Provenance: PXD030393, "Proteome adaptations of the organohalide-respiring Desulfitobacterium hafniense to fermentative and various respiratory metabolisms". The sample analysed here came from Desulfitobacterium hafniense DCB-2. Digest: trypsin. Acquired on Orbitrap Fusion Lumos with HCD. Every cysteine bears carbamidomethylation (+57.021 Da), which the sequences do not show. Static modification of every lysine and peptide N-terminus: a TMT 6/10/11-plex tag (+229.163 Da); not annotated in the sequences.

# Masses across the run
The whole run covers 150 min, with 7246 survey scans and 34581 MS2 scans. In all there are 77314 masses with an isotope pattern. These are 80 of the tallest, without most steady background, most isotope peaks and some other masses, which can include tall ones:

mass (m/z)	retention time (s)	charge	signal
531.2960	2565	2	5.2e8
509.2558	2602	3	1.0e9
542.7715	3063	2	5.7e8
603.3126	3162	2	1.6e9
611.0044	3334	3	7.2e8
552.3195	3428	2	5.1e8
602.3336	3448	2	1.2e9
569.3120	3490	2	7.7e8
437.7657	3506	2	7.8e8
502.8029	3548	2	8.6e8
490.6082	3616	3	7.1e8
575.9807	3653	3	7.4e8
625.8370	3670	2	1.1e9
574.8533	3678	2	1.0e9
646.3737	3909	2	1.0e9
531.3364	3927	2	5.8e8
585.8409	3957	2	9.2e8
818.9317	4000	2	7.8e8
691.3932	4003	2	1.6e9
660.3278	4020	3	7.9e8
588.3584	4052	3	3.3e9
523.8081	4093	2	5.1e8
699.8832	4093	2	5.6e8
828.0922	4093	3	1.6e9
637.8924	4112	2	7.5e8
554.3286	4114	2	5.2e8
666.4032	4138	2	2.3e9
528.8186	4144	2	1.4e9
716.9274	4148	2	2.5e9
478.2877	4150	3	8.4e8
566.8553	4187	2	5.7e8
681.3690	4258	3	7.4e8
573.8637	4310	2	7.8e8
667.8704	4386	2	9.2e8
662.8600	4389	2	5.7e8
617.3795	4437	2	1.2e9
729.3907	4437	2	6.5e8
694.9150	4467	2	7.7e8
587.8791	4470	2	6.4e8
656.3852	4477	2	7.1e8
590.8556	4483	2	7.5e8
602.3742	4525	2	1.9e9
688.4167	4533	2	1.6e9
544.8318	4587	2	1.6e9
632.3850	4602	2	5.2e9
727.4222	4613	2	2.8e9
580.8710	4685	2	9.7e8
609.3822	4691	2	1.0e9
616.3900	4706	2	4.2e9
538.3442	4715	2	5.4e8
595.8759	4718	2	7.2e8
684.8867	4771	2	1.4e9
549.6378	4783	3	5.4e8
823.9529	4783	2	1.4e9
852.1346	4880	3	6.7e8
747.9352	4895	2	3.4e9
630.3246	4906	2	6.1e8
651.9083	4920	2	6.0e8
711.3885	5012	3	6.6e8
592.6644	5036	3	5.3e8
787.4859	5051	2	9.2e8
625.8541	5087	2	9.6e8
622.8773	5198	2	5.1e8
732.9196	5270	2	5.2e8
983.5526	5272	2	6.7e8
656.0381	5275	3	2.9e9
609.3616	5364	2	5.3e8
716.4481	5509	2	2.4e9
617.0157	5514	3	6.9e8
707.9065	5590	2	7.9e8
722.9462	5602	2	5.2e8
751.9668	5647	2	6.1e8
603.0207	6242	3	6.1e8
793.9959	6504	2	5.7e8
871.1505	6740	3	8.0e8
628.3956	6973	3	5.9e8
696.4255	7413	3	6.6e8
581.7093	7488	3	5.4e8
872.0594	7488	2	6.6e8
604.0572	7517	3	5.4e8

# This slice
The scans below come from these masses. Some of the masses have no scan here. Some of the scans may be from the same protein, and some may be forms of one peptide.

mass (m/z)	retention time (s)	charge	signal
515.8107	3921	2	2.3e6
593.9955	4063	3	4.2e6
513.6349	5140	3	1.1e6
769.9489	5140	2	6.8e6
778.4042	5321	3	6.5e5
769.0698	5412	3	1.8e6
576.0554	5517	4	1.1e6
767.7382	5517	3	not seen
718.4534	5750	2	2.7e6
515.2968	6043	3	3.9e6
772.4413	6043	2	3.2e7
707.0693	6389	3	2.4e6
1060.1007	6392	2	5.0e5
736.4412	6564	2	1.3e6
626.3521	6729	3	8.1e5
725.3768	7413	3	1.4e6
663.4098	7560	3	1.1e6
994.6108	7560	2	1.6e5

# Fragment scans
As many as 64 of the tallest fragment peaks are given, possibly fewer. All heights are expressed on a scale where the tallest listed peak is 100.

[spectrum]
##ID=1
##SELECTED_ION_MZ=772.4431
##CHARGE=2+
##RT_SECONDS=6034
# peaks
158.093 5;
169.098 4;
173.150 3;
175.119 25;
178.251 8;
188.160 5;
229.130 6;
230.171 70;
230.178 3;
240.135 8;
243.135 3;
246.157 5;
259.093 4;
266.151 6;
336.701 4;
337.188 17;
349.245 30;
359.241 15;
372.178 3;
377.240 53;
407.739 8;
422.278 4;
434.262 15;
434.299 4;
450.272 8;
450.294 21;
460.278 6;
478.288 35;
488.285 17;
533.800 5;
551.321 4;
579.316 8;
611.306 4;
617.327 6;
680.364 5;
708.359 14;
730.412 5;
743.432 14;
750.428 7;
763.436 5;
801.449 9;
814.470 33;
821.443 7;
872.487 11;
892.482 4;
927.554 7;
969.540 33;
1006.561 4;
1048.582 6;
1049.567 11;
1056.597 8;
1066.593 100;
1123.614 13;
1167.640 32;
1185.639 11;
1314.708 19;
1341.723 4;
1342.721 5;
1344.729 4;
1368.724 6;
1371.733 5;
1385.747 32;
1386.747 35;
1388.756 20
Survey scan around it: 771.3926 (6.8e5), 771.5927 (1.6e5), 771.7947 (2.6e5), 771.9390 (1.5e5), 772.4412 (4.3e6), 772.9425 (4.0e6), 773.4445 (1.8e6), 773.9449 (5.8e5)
What each peak is: y1-17 = 158.09, int PA = 169.10, y1 = 175.12, y2-17 = 229.13, whole tag = 230.17, int PAA = 240.14, int IE = 243.14, y2 = 246.16, int EE = 259.09, int PPA = 266.15, int PPAA = 337.19, a1 = 349.25, y3 = 359.24, int IEE = 372.18, b1 = 377.24, int PPAAI = 450.27, a2 = 450.29, b2-18 = 460.28, b2 = 478.29, y4 = 488.29, y10^2 = 533.80, int PPAAIE = 579.32, int PAAIEE = 611.31, y5 = 617.33, y6 = 730.41, b5 = 743.43, prec-18^2 = 763.44, y7 = 801.45, b6 = 814.47, y8 = 872.49, b7 = 927.55, y9 = 969.54, y10-18 = 1048.58, y10-17 = 1049.57, b8 = 1056.60, y10 = 1066.59, y11 = 1167.64, b9 = 1185.64
Leading candidate: FTPPAAIEEIAR, probability 99%

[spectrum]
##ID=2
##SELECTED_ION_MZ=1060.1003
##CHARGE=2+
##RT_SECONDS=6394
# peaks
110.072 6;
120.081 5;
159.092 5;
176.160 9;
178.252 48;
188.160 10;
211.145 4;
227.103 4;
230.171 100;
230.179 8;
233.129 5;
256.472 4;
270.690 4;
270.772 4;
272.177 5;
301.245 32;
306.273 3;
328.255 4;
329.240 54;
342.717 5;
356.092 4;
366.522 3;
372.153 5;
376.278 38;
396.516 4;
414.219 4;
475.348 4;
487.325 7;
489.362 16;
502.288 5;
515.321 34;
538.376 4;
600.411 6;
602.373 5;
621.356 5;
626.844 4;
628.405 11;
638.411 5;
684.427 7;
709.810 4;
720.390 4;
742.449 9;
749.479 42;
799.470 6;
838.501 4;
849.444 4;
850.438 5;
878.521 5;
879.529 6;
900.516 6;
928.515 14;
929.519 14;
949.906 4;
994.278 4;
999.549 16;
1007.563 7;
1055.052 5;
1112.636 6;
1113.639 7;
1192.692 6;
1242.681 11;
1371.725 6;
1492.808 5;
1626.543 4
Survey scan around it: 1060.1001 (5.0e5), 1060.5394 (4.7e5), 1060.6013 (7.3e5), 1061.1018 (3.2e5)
What each peak is: imm(W) = 159.09, int EP = 227.10, whole tag = 230.17, a1 = 301.25, b1 = 329.24, int NGEA = 372.15, y1 = 376.28, int WIN = 414.22, a2 = 487.33, y2 = 489.36, b2 = 515.32, a3 = 600.41, b3 = 628.41, b4 = 742.45, y4 = 749.48, b5 = 799.47, y5 = 878.52, a6 = 900.52, b6 = 928.52, b6 iso1 = 929.52, b7 = 999.55, y6 = 1007.56, b8 = 1112.64, b8 iso1 = 1113.64
Leading candidate: VWINGEAIEEPYLK, probability 99%

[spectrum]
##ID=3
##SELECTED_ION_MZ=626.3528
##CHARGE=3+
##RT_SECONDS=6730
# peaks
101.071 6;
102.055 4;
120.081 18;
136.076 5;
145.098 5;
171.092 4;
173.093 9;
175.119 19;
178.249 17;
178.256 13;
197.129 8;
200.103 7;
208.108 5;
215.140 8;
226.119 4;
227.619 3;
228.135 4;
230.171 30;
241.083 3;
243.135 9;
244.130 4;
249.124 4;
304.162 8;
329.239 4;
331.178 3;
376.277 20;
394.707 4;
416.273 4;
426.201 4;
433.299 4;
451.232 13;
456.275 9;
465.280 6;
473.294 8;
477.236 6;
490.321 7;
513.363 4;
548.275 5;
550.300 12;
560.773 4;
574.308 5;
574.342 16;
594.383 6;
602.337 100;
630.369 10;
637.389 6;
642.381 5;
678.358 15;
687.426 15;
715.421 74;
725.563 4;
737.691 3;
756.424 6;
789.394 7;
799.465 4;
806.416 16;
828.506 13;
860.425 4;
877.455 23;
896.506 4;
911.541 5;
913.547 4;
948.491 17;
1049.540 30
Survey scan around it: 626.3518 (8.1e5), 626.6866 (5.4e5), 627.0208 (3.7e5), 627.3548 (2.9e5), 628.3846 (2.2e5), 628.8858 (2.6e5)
What each peak is: imm(Q) = 101.07, imm(E) = 102.06, imm(F) = 120.08, int TA-28 = 145.10, int TA = 173.09, y1 = 175.12, int IT-18 = 197.13, int AQ = 200.10, int IT = 215.14, y3^2 = 226.12, int QV = 228.14, whole tag = 230.17, int EI = 243.14, int TAA = 244.13, y2 = 304.16, b1 = 329.24, y6-18^2 = 394.71, b2 = 416.27, y3 = 451.23, b3 = 473.29, y4 = 550.30, a4 = 574.34, b4 = 602.34, y5 = 678.36, a5 = 687.43, b5 = 715.42, y6-17 = 789.39, y6 = 806.42, b6 = 828.51, y7-17 = 860.43, y7 = 877.46, b7-18 = 911.54, y8 = 948.49, y9 = 1049.54
Leading candidate: VSGEIITAAQQVFER, probability 99%

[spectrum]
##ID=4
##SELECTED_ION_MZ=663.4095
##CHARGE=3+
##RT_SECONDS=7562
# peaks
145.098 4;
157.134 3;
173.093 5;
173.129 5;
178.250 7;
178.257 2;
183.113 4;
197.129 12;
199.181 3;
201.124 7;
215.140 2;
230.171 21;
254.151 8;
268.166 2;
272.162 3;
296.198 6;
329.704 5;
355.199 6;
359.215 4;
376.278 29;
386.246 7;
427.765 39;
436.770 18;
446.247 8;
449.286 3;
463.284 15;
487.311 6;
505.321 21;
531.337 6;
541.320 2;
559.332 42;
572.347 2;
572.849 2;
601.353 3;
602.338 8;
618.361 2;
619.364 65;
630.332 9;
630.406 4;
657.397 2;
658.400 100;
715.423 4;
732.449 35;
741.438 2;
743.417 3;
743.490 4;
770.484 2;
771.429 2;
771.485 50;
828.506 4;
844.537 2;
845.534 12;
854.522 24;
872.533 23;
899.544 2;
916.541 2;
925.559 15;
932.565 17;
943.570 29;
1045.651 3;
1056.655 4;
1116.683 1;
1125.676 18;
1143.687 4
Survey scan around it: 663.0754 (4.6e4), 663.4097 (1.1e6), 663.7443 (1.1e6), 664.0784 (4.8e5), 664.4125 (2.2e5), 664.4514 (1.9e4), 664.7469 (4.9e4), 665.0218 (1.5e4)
What each peak is: int TA-28 = 145.10, int TA = 173.09, int SL-28 = 173.13, int SL-18 = 183.11, int IT-18 = 197.13, int SL = 201.12, int IT = 215.14, whole tag = 230.17, int AIS-18 = 254.15, int AIS = 272.16, b1 = 359.22, y1 = 376.28, b2 = 446.25, y2-18 = 487.31, y2 = 505.32, a3 = 531.34, b3-18 = 541.32, b3 = 559.33, y3-18 = 601.35, y3-17 = 602.34, y3 = 619.36, a4 = 630.41, b4 = 658.40, y4-17 = 715.42, y4 = 732.45, a5 = 743.49, b5 = 771.49, y5-17 = 828.51, a6 = 844.54, y5 = 845.53, b6-18 = 854.52, b6 = 872.53, b7-18 = 925.56, y6 = 932.57, b7 = 943.57, y7 = 1045.65, b8 = 1056.66, y8 = 1116.68, b9-18 = 1125.68, b9 = 1143.69
Leading candidate: ESLVITAISLINEK, probability 99%

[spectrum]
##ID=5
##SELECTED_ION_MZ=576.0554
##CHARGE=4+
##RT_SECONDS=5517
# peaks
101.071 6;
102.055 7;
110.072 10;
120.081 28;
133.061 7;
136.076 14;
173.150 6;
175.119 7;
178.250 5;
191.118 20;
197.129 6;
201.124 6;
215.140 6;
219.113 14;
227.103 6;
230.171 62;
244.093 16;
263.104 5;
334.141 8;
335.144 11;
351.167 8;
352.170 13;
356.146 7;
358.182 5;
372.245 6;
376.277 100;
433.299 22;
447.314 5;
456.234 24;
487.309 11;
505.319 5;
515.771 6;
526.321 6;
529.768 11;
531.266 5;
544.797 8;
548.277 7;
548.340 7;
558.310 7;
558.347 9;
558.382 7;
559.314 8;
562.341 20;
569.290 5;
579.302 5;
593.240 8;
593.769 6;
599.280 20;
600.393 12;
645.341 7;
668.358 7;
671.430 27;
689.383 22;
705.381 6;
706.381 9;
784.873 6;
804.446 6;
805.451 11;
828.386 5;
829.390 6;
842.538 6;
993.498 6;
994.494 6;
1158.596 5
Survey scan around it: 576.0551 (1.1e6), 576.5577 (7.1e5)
What each peak is: imm(E) = 102.06, imm(H) = 110.07, imm(F) = 120.08, whole tag = 230.17, int PEE = 356.15, y1 = 376.28, y2 = 433.30, b6^2 = 456.23, y7-17^2 = 515.77, b7^2 = 529.77, y3 = 562.34, b3 = 569.29, b8^2 = 579.30, b4 = 668.36
Leading candidate: DSHVWGFVPEENIEGK, probability 99%

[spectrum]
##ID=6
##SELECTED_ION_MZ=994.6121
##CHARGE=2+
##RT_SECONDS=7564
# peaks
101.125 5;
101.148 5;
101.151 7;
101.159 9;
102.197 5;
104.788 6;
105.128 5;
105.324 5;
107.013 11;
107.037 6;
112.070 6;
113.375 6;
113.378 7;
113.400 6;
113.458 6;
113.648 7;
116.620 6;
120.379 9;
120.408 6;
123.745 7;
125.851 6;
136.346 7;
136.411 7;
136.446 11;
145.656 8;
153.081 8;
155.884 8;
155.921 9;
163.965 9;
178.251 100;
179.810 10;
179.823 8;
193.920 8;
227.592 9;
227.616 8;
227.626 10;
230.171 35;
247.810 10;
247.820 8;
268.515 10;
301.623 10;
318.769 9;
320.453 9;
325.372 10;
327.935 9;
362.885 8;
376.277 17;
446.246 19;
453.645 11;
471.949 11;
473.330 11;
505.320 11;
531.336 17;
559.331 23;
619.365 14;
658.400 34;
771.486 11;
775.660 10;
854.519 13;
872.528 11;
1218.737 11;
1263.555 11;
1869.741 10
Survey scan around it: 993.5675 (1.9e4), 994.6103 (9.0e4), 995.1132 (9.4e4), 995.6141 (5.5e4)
The same neutral mass as scan 4, at another charge and at about the same time. The peaks in common include that scan's b2, b3, b4, b5, b6, y1, y2 and y3.
What each peak is: whole tag = 230.17, y1 = 376.28, b2 = 446.25, y2 = 505.32, a3 = 531.34, b3 = 559.33, y3 = 619.37, b4 = 658.40, b5 = 771.49, b6-18 = 854.52, b6 = 872.53
Leading candidate: ESLVITAISLINEK, probability 99%

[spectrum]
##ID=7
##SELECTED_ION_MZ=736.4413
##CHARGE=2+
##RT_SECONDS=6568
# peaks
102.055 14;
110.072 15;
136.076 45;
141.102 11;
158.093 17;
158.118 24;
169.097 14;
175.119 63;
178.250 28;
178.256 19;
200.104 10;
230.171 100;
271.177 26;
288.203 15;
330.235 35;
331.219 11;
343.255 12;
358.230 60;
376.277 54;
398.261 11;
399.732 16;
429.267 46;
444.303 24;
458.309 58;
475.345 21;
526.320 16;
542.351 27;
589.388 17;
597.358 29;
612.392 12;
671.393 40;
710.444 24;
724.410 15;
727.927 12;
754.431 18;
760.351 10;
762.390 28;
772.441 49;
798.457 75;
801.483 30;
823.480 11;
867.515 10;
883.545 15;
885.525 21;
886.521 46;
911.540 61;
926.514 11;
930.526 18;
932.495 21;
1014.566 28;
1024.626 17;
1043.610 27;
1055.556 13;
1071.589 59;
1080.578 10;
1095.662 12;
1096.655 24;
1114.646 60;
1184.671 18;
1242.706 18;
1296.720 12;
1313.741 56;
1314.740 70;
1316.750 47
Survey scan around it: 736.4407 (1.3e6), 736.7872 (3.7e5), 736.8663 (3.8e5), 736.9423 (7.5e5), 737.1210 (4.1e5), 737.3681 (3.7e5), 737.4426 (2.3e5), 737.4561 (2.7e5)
What each peak is: imm(E) = 102.06, y1-17 = 158.09, y1 = 175.12, whole tag = 230.17, y2-17 = 271.18, y2 = 288.20, a1 = 330.24, b1 = 358.23, b2 = 429.27, y4 = 458.31, b3 = 542.35, b4 = 671.39, prec-17^2 = 727.93, b5-18 = 754.43, b5 = 772.44, y7 = 801.48, b6-18 = 867.52, b6 = 885.53, y8 = 930.53, b7 = 1014.57, y9 = 1043.61, b8 = 1071.59, y10 = 1114.65, b9 = 1184.67
Leading candidate: QALETIEGILR, probability 99%

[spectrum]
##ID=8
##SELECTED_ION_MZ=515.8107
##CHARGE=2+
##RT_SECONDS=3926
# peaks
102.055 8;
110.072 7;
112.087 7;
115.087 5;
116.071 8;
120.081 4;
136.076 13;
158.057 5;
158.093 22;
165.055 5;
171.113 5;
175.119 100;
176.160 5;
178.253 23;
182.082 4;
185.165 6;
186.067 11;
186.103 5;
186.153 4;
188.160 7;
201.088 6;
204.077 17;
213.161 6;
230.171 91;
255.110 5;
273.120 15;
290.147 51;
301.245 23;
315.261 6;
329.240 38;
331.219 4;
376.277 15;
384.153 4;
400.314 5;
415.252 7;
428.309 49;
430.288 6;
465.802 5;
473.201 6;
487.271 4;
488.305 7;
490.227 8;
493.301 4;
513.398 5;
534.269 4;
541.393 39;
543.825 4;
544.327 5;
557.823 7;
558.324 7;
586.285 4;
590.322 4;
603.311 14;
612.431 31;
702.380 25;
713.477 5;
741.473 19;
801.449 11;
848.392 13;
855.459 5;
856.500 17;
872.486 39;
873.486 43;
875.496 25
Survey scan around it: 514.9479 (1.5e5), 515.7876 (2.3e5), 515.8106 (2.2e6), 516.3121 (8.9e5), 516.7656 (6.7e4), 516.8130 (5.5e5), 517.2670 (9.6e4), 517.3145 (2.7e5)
What each peak is: imm(E) = 102.06, imm(R-17) = 112.09, y1-17 = 158.09, y1 = 175.12, int VI-28 = 185.17, int AE = 201.09, int VI = 213.16, whole tag = 230.17, y2-17 = 273.12, y2 = 290.15, a1 = 301.25, b1 = 329.24, a2 = 400.31, b2 = 428.31, y4-17 = 473.20, y4 = 490.23, a3 = 513.40, b3 = 541.39, y5-17 = 586.29, y5 = 603.31, b4 = 612.43, y6 = 702.38, a5 = 713.48, b5 = 741.47, b6 = 856.50
Leading candidate: VVIAEDR, probability 99%

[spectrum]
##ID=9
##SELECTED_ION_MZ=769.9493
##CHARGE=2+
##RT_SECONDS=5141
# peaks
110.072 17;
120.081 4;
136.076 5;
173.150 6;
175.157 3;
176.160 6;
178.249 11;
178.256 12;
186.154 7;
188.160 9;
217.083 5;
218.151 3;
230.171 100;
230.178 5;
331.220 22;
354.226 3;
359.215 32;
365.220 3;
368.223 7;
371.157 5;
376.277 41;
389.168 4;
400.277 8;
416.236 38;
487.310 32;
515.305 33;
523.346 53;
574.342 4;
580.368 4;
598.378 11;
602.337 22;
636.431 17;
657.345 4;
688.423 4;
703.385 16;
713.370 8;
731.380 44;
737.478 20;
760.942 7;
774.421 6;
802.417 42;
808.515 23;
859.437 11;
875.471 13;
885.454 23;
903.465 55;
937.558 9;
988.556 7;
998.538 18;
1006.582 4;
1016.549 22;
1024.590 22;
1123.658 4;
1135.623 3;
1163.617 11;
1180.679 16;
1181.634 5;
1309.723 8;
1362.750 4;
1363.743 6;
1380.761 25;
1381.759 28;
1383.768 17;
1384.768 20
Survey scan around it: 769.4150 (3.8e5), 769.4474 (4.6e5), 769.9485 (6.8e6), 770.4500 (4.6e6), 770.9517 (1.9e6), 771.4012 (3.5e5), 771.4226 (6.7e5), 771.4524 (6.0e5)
What each peak is: imm(F) = 120.08, int SE = 217.08, whole tag = 230.17, a1 = 331.22, b1 = 359.22, y1 = 376.28, int SEAT = 389.17, b2 = 416.24, a3 = 487.31, b3 = 515.31, y2 = 523.35, a4 = 574.34, b4 = 602.34, y3 = 636.43, a5 = 703.39, b5-18 = 713.37, b5 = 731.38, y4 = 737.48, prec-18^2 = 760.94, a6 = 774.42, b6 = 802.42, y5 = 808.52, a7 = 875.47, b7-18 = 885.45, b7 = 903.47, y6 = 937.56, a8 = 988.56, b8-18 = 998.54, y7-18 = 1006.58, b8 = 1016.55, y7 = 1024.59, y8 = 1123.66, a9 = 1135.62, b9 = 1163.62, y9 = 1180.68
Leading candidate: EGVSEATIFK, probability 99%

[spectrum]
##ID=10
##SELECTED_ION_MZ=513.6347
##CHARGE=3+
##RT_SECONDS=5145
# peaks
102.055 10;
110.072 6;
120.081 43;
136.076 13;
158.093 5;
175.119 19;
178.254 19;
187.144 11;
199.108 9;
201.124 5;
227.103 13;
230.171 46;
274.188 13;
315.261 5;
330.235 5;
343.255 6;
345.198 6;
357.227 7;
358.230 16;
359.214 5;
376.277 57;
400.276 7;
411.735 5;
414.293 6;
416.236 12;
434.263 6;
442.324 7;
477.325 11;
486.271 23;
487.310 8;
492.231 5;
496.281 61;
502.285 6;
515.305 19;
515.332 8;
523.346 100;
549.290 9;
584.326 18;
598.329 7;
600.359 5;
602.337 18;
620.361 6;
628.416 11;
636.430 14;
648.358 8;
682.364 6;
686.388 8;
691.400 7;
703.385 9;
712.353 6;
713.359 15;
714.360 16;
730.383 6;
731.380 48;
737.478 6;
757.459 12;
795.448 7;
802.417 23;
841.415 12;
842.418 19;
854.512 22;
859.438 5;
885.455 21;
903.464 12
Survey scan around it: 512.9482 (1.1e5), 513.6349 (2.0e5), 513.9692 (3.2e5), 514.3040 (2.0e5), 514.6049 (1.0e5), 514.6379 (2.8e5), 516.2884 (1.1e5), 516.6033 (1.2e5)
Same neutral mass as scan 9, in a different charge state and at about the same time. The peaks in common include that scan's b4, b5, b6, b7, y1, y2, y3 and y4.
What each peak is: imm(E) = 102.06, imm(F) = 120.08, whole tag = 230.17, b1 = 359.21, y1 = 376.28, b2 = 416.24, a3 = 487.31, b3 = 515.31, y2 = 523.35, b4-18 = 584.33, b4 = 602.34, y3 = 636.43, a5 = 703.39, b5 = 731.38, y4 = 737.48, b6 = 802.42, b7-18 = 885.46, b7 = 903.46
Leading candidate: EGVSEATIFK, probability 99%
Probably mixed in: QEVTPELVQLR (3+, m/z 514.30): y1 = 175.12, y4 = 515.33, y5 = 628.42, y6 = 757.46, y7 = 854.51

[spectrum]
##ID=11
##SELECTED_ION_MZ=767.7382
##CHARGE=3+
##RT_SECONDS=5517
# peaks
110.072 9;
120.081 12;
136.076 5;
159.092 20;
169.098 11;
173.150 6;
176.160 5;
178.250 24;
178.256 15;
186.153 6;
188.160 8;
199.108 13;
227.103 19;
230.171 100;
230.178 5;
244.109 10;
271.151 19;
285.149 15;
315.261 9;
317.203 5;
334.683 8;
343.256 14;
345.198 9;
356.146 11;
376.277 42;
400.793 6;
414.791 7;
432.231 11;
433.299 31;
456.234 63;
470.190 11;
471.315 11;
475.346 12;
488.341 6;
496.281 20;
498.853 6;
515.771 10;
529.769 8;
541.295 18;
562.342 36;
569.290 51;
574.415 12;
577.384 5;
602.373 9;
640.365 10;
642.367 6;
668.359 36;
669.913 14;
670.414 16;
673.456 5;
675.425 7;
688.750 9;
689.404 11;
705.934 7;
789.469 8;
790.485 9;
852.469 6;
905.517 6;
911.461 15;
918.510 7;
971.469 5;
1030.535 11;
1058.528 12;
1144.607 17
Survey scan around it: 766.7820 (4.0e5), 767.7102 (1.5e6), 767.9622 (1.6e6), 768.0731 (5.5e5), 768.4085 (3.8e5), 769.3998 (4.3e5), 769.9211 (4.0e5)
Same neutral mass as scan 5, at another charge and at about the same time. The peaks in common include that scan's b3, b4, b6^2, b7^2, y1, y2 and y3.
What each peak is: imm(H) = 110.07, imm(F) = 120.08, imm(W) = 159.09, int PE-28 = 199.11, int PE = 227.10, whole tag = 230.17, int WG = 244.11, b3^2 = 285.15, a1 = 317.20, b4^2 = 334.68, b1 = 345.20, int PEE = 356.15, y1 = 376.28, b2 = 432.23, y2 = 433.30, b6^2 = 456.23, int PEEN = 470.19, y7-17^2 = 515.77, b7^2 = 529.77, a3 = 541.30, y3 = 562.34, b3 = 569.29, a4 = 640.37, b4 = 668.36, y4 = 675.43, y5 = 789.47, b6 = 911.46, y6 = 918.51, y7-17 = 1030.54, b7 = 1058.53, y8 = 1144.61
Leading candidate: DSHVWGFVPEENIEGK, probability 99%

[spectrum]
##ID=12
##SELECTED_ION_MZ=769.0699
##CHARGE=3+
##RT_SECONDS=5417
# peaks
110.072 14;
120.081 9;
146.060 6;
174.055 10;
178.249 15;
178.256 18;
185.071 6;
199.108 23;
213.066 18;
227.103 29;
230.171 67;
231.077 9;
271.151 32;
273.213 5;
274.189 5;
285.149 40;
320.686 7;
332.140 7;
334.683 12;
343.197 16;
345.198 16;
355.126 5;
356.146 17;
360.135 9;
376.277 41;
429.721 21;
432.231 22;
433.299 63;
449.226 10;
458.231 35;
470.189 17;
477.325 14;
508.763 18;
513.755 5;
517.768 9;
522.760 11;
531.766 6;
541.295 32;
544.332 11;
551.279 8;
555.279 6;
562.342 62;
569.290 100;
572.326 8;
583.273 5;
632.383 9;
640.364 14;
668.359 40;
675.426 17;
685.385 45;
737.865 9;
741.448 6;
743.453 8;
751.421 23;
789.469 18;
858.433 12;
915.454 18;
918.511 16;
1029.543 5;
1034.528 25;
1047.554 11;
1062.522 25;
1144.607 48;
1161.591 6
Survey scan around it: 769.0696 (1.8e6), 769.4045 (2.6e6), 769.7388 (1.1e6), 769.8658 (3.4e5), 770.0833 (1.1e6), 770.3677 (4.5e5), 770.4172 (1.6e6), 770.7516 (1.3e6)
Against scan 11, the neutral mass is about 4.00 Da heavier. The peaks in common include scan 11's b4^2, y1, y2, y3, y4, y5, y6 and y8. Moved by the same mass, divided by the ion's charge: scan 11's b6 to 915.45, b6^2 to 458.23, b7 to 1062.52, b7^2 to 531.77.
What each peak is: imm(H) = 110.07, imm(F) = 120.08, int PE-28 = 199.11, int PE = 227.10, whole tag = 230.17, b3^2 = 285.15, b4^2 = 334.68, b1 = 345.20, int PEE = 356.15, y1 = 376.28, b5^2 = 429.72, b2 = 432.23, y2 = 433.30, b6-18^2 = 449.23, b6^2 = 458.23, int PEEN = 470.19, b7-18^2 = 522.76, b7^2 = 531.77, a3 = 541.30, y3-18 = 544.33, b3-18 = 551.28, y3 = 562.34, b3 = 569.29, int PEENI = 583.27, a4 = 640.36, b4 = 668.36, y4 = 675.43, y5 = 789.47, b5 = 858.43, b6 = 915.45, y6 = 918.51, y7-18 = 1029.54, a7 = 1034.53, y7 = 1047.55, b7 = 1062.52, y8 = 1144.61, b8 = 1161.59
Leading candidate: DSHVW[Trp->Kynurenin]GFVPEENIEGK, probability 90%

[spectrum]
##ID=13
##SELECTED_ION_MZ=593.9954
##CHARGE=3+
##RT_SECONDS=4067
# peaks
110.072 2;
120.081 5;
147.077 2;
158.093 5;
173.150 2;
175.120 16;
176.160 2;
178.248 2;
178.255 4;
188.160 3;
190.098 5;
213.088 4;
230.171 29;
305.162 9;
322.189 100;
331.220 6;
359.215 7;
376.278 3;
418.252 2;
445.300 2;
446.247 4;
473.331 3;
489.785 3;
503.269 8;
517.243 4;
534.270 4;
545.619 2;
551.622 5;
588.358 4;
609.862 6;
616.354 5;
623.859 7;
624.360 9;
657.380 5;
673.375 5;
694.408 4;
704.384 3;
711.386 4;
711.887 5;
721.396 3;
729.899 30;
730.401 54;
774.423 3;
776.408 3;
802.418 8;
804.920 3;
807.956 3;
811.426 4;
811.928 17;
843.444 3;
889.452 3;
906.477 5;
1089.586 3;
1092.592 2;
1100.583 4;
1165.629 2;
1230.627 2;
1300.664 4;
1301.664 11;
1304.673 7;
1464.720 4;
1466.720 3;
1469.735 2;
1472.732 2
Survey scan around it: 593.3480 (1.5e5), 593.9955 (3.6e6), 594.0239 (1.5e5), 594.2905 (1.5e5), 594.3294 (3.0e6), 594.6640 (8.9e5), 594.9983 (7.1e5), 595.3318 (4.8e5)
What each peak is: imm(F) = 120.08, y1-17 = 158.09, y1 = 175.12, int PD = 213.09, whole tag = 230.17, y2-17 = 305.16, y2 = 322.19, a1 = 331.22, b1 = 359.22, a2 = 418.25, int SK = 445.30, b2 = 446.25, y6^2 = 489.79, b3 = 503.27, y4-17 = 517.24, y4 = 534.27, a4 = 588.36, b4 = 616.35, b8^2 = 623.86, b8^2 iso1 = 624.36, int SKPD = 657.38, b5 = 673.38, y11^2 = 711.39, y11^2 iso1 = 711.89, b10^2 = 729.90, a6 = 774.42, b6 = 802.42, b7 = 889.45, y7-18 = 1089.59
Leading candidate: ESGLGESKPDFR, probability 99%

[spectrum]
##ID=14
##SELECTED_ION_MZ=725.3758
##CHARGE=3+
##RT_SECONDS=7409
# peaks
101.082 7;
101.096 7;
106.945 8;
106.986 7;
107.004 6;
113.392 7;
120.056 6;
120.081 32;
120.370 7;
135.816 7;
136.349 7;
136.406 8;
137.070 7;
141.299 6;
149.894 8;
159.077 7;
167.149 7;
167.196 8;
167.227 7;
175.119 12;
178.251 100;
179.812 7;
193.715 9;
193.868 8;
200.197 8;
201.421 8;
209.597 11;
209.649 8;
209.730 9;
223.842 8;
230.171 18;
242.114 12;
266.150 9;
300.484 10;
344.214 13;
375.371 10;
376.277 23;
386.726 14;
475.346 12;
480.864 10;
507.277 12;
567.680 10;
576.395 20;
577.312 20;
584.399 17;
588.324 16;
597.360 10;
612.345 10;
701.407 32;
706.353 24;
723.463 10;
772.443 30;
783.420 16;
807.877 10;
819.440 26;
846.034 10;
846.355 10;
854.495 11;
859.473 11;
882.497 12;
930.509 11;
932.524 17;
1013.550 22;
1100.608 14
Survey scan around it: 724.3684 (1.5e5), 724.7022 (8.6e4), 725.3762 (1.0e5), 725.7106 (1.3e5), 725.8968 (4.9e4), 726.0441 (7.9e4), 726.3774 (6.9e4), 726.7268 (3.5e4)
What each peak is: imm(F) = 120.08, y1 = 175.12, whole tag = 230.17, y5-64 = 577.31, b3 = 588.32, b4 = 701.41, y6-64 = 706.35, b5 = 772.44, y7-64 = 819.44, b6 = 859.47, b7 = 930.51, y8-64 = 932.52, b8-18 = 1013.55
Leading candidate: EQTLASATM[Oxidation]LLEAFTM[Oxidation]R, probability 70%

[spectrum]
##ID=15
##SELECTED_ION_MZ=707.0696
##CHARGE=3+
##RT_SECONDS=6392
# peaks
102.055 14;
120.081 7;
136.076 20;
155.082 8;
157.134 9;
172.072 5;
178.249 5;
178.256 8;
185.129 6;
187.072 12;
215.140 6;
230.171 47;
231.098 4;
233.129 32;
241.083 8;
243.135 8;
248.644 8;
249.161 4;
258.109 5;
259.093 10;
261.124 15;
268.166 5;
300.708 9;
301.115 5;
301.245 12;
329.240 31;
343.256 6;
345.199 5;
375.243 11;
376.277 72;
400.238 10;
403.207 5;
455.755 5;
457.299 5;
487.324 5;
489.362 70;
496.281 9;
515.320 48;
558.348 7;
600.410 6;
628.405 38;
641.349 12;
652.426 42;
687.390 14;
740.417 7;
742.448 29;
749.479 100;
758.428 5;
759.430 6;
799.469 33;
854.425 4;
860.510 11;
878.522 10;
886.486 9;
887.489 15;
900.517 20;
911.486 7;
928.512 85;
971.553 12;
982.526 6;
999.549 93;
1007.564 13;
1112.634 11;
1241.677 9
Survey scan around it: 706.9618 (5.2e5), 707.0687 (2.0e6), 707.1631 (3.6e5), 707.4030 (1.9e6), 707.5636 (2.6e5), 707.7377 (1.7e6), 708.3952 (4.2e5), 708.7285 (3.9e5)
Same neutral mass as scan 2, in a different charge state and at about the same time. The peaks in common include scan 2's b6, b7, b8, y1, y2, y4, y5 and y6.
What each peak is: imm(E) = 102.06, imm(Y) = 136.08, int AI-28 = 157.13, int NG = 172.07, int AI = 185.13, int GE = 187.07, int IE-28 = 215.14, whole tag = 230.17, int EE-28 = 231.10, int PY-28 = 233.13, int EE-18 = 241.08, int IE = 243.14, int GEA = 258.11, int EE = 259.09, int PY = 261.12, int NGE = 301.12, a1 = 301.25, b1 = 329.24, y4^2 = 375.24, y1 = 376.28, a2 = 487.32, y2 = 489.36, b2 = 515.32, a3 = 600.41, b3 = 628.41, y3 = 652.43, b4 = 742.45, y4 = 749.48, b5 = 799.47, y5-18 = 860.51, y5 = 878.52, a6 = 900.52, b6-17 = 911.49, b6 = 928.51, a7 = 971.55, b7-17 = 982.53, b7 = 999.55, y6 = 1007.56, b8 = 1112.63, b9 = 1241.68
Leading candidate: VWINGEAIEEPYLK, probability 99%

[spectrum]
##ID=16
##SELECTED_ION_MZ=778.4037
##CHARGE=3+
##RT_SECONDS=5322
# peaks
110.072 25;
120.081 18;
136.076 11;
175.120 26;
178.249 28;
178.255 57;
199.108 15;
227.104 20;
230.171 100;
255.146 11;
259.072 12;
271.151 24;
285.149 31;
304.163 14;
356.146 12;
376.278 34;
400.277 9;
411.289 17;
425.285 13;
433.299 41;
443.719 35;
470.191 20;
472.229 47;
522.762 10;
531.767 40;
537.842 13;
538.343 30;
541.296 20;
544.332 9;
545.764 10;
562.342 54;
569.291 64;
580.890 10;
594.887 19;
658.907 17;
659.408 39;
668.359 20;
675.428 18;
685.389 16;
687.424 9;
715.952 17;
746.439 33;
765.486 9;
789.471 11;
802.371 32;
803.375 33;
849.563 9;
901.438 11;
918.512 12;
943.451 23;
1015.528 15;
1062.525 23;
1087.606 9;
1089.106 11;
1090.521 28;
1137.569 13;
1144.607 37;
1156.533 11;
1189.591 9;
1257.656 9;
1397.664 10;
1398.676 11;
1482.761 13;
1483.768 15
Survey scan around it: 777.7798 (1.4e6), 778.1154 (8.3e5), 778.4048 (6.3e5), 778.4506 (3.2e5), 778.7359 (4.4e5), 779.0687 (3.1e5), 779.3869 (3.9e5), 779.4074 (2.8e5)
Against scan 11, the neutral mass is about 32.00 Da heavier. Shared peaks include that scan's b4, y1, y2, y3, y4, y5, y6 and y8. Shifted by that mass, divided by the ion's charge: scan 11's b6 to 943.45, b6^2 to 472.23, b7 to 1090.52, b7^2 to 545.76.
What each peak is: imm(H) = 110.07, imm(F) = 120.08, whole tag = 230.17, b3^2 = 285.15, int PEE = 356.15, y1 = 376.28, y2 = 433.30, b5^2 = 443.72, int PEEN = 470.19, b6^2 = 472.23, a3 = 541.30, y3-18 = 544.33, b7^2 = 545.76, y3 = 562.34, b3 = 569.29, b4 = 668.36, y4 = 675.43, y5 = 789.47, y6 = 918.51, b6 = 943.45, a7 = 1062.53, b7 = 1090.52, y8 = 1144.61, b8 = 1189.59, b10-18 = 1397.66, b10-18 iso1 = 1398.68
Leading candidate: DSHVW[Dioxidation]GFVPEENIEGK, probability 90%

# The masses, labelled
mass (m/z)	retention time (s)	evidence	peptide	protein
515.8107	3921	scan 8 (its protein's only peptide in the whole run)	VVIAEDR	Putative transcriptional regulator, PucR family (B8FZU5) (rests on one peptide)
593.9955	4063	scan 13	ESGLGESKPDFR	Transcriptional regulator, MerR family (B8FZA0)
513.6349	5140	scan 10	EGVSEATIFK	Transcriptional regulator, TetR family (B8FWP5)
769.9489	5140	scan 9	EGVSEATIFK	Transcriptional regulator, TetR family (B8FWP5)
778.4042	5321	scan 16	DSHVW[Dioxidation]GFVPEENIEGK	Signal peptidase I (B8G2F7)
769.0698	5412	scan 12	DSHVW[Trp->Kynurenin]GFVPEENIEGK	Signal peptidase I (B8G2F7)
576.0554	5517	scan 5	DSHVWGFVPEENIEGK	Signal peptidase I (B8G2F7)
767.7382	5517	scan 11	DSHVWGFVPEENIEGK	Signal peptidase I (B8G2F7)
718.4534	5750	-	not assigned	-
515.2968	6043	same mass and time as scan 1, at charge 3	FTPPAAIEEIAR	CoA-substrate-specific enzyme activase (B8FYN3)
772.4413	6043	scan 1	FTPPAAIEEIAR	CoA-substrate-specific enzyme activase (B8FYN3)
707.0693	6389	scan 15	VWINGEAIEEPYLK	Signal peptidase I (B8G2F7)
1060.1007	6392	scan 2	VWINGEAIEEPYLK	Signal peptidase I (B8G2F7)
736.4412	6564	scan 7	QALETIEGILR	Transcriptional regulator, MerR family (B8FZA0)
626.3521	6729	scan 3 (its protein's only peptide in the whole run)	VSGEIITAAQQVFER	Creatininase (B8FRV1) (rests on one peptide)
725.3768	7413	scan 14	EQTLASATM[Oxidation]LLEAFTM[Oxidation]R (uncertain)	Transcriptional regulator, TetR family (B8FWP5), if the peptide is right
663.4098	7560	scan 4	ESLVITAISLINEK	Transcriptional regulator, TetR family (B8FWP5)
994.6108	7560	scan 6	ESLVITAISLINEK	Transcriptional regulator, TetR family (B8FWP5)

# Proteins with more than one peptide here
- Scans 2, 5, 11, 12, 15 and 16: 2 peptides of Signal peptidase I (Dhaf_3289, B8G2F7). These scans cover residues 101-114 and 143-158 of its 173 residues.
- Scans 4, 6, 9 and 10: 2 peptides of Transcriptional regulator, TetR family (Dhaf_4542, B8FWP5). These scans cover residues 10-23 and 37-46 of its 201 residues. Scan 14 may belong here too.
- Scans 7 and 13: 2 peptides of Transcriptional regulator, MerR family (Dhaf_0114, B8FZA0). These scans cover residues 94-104 and 198-209 of its 329 residues.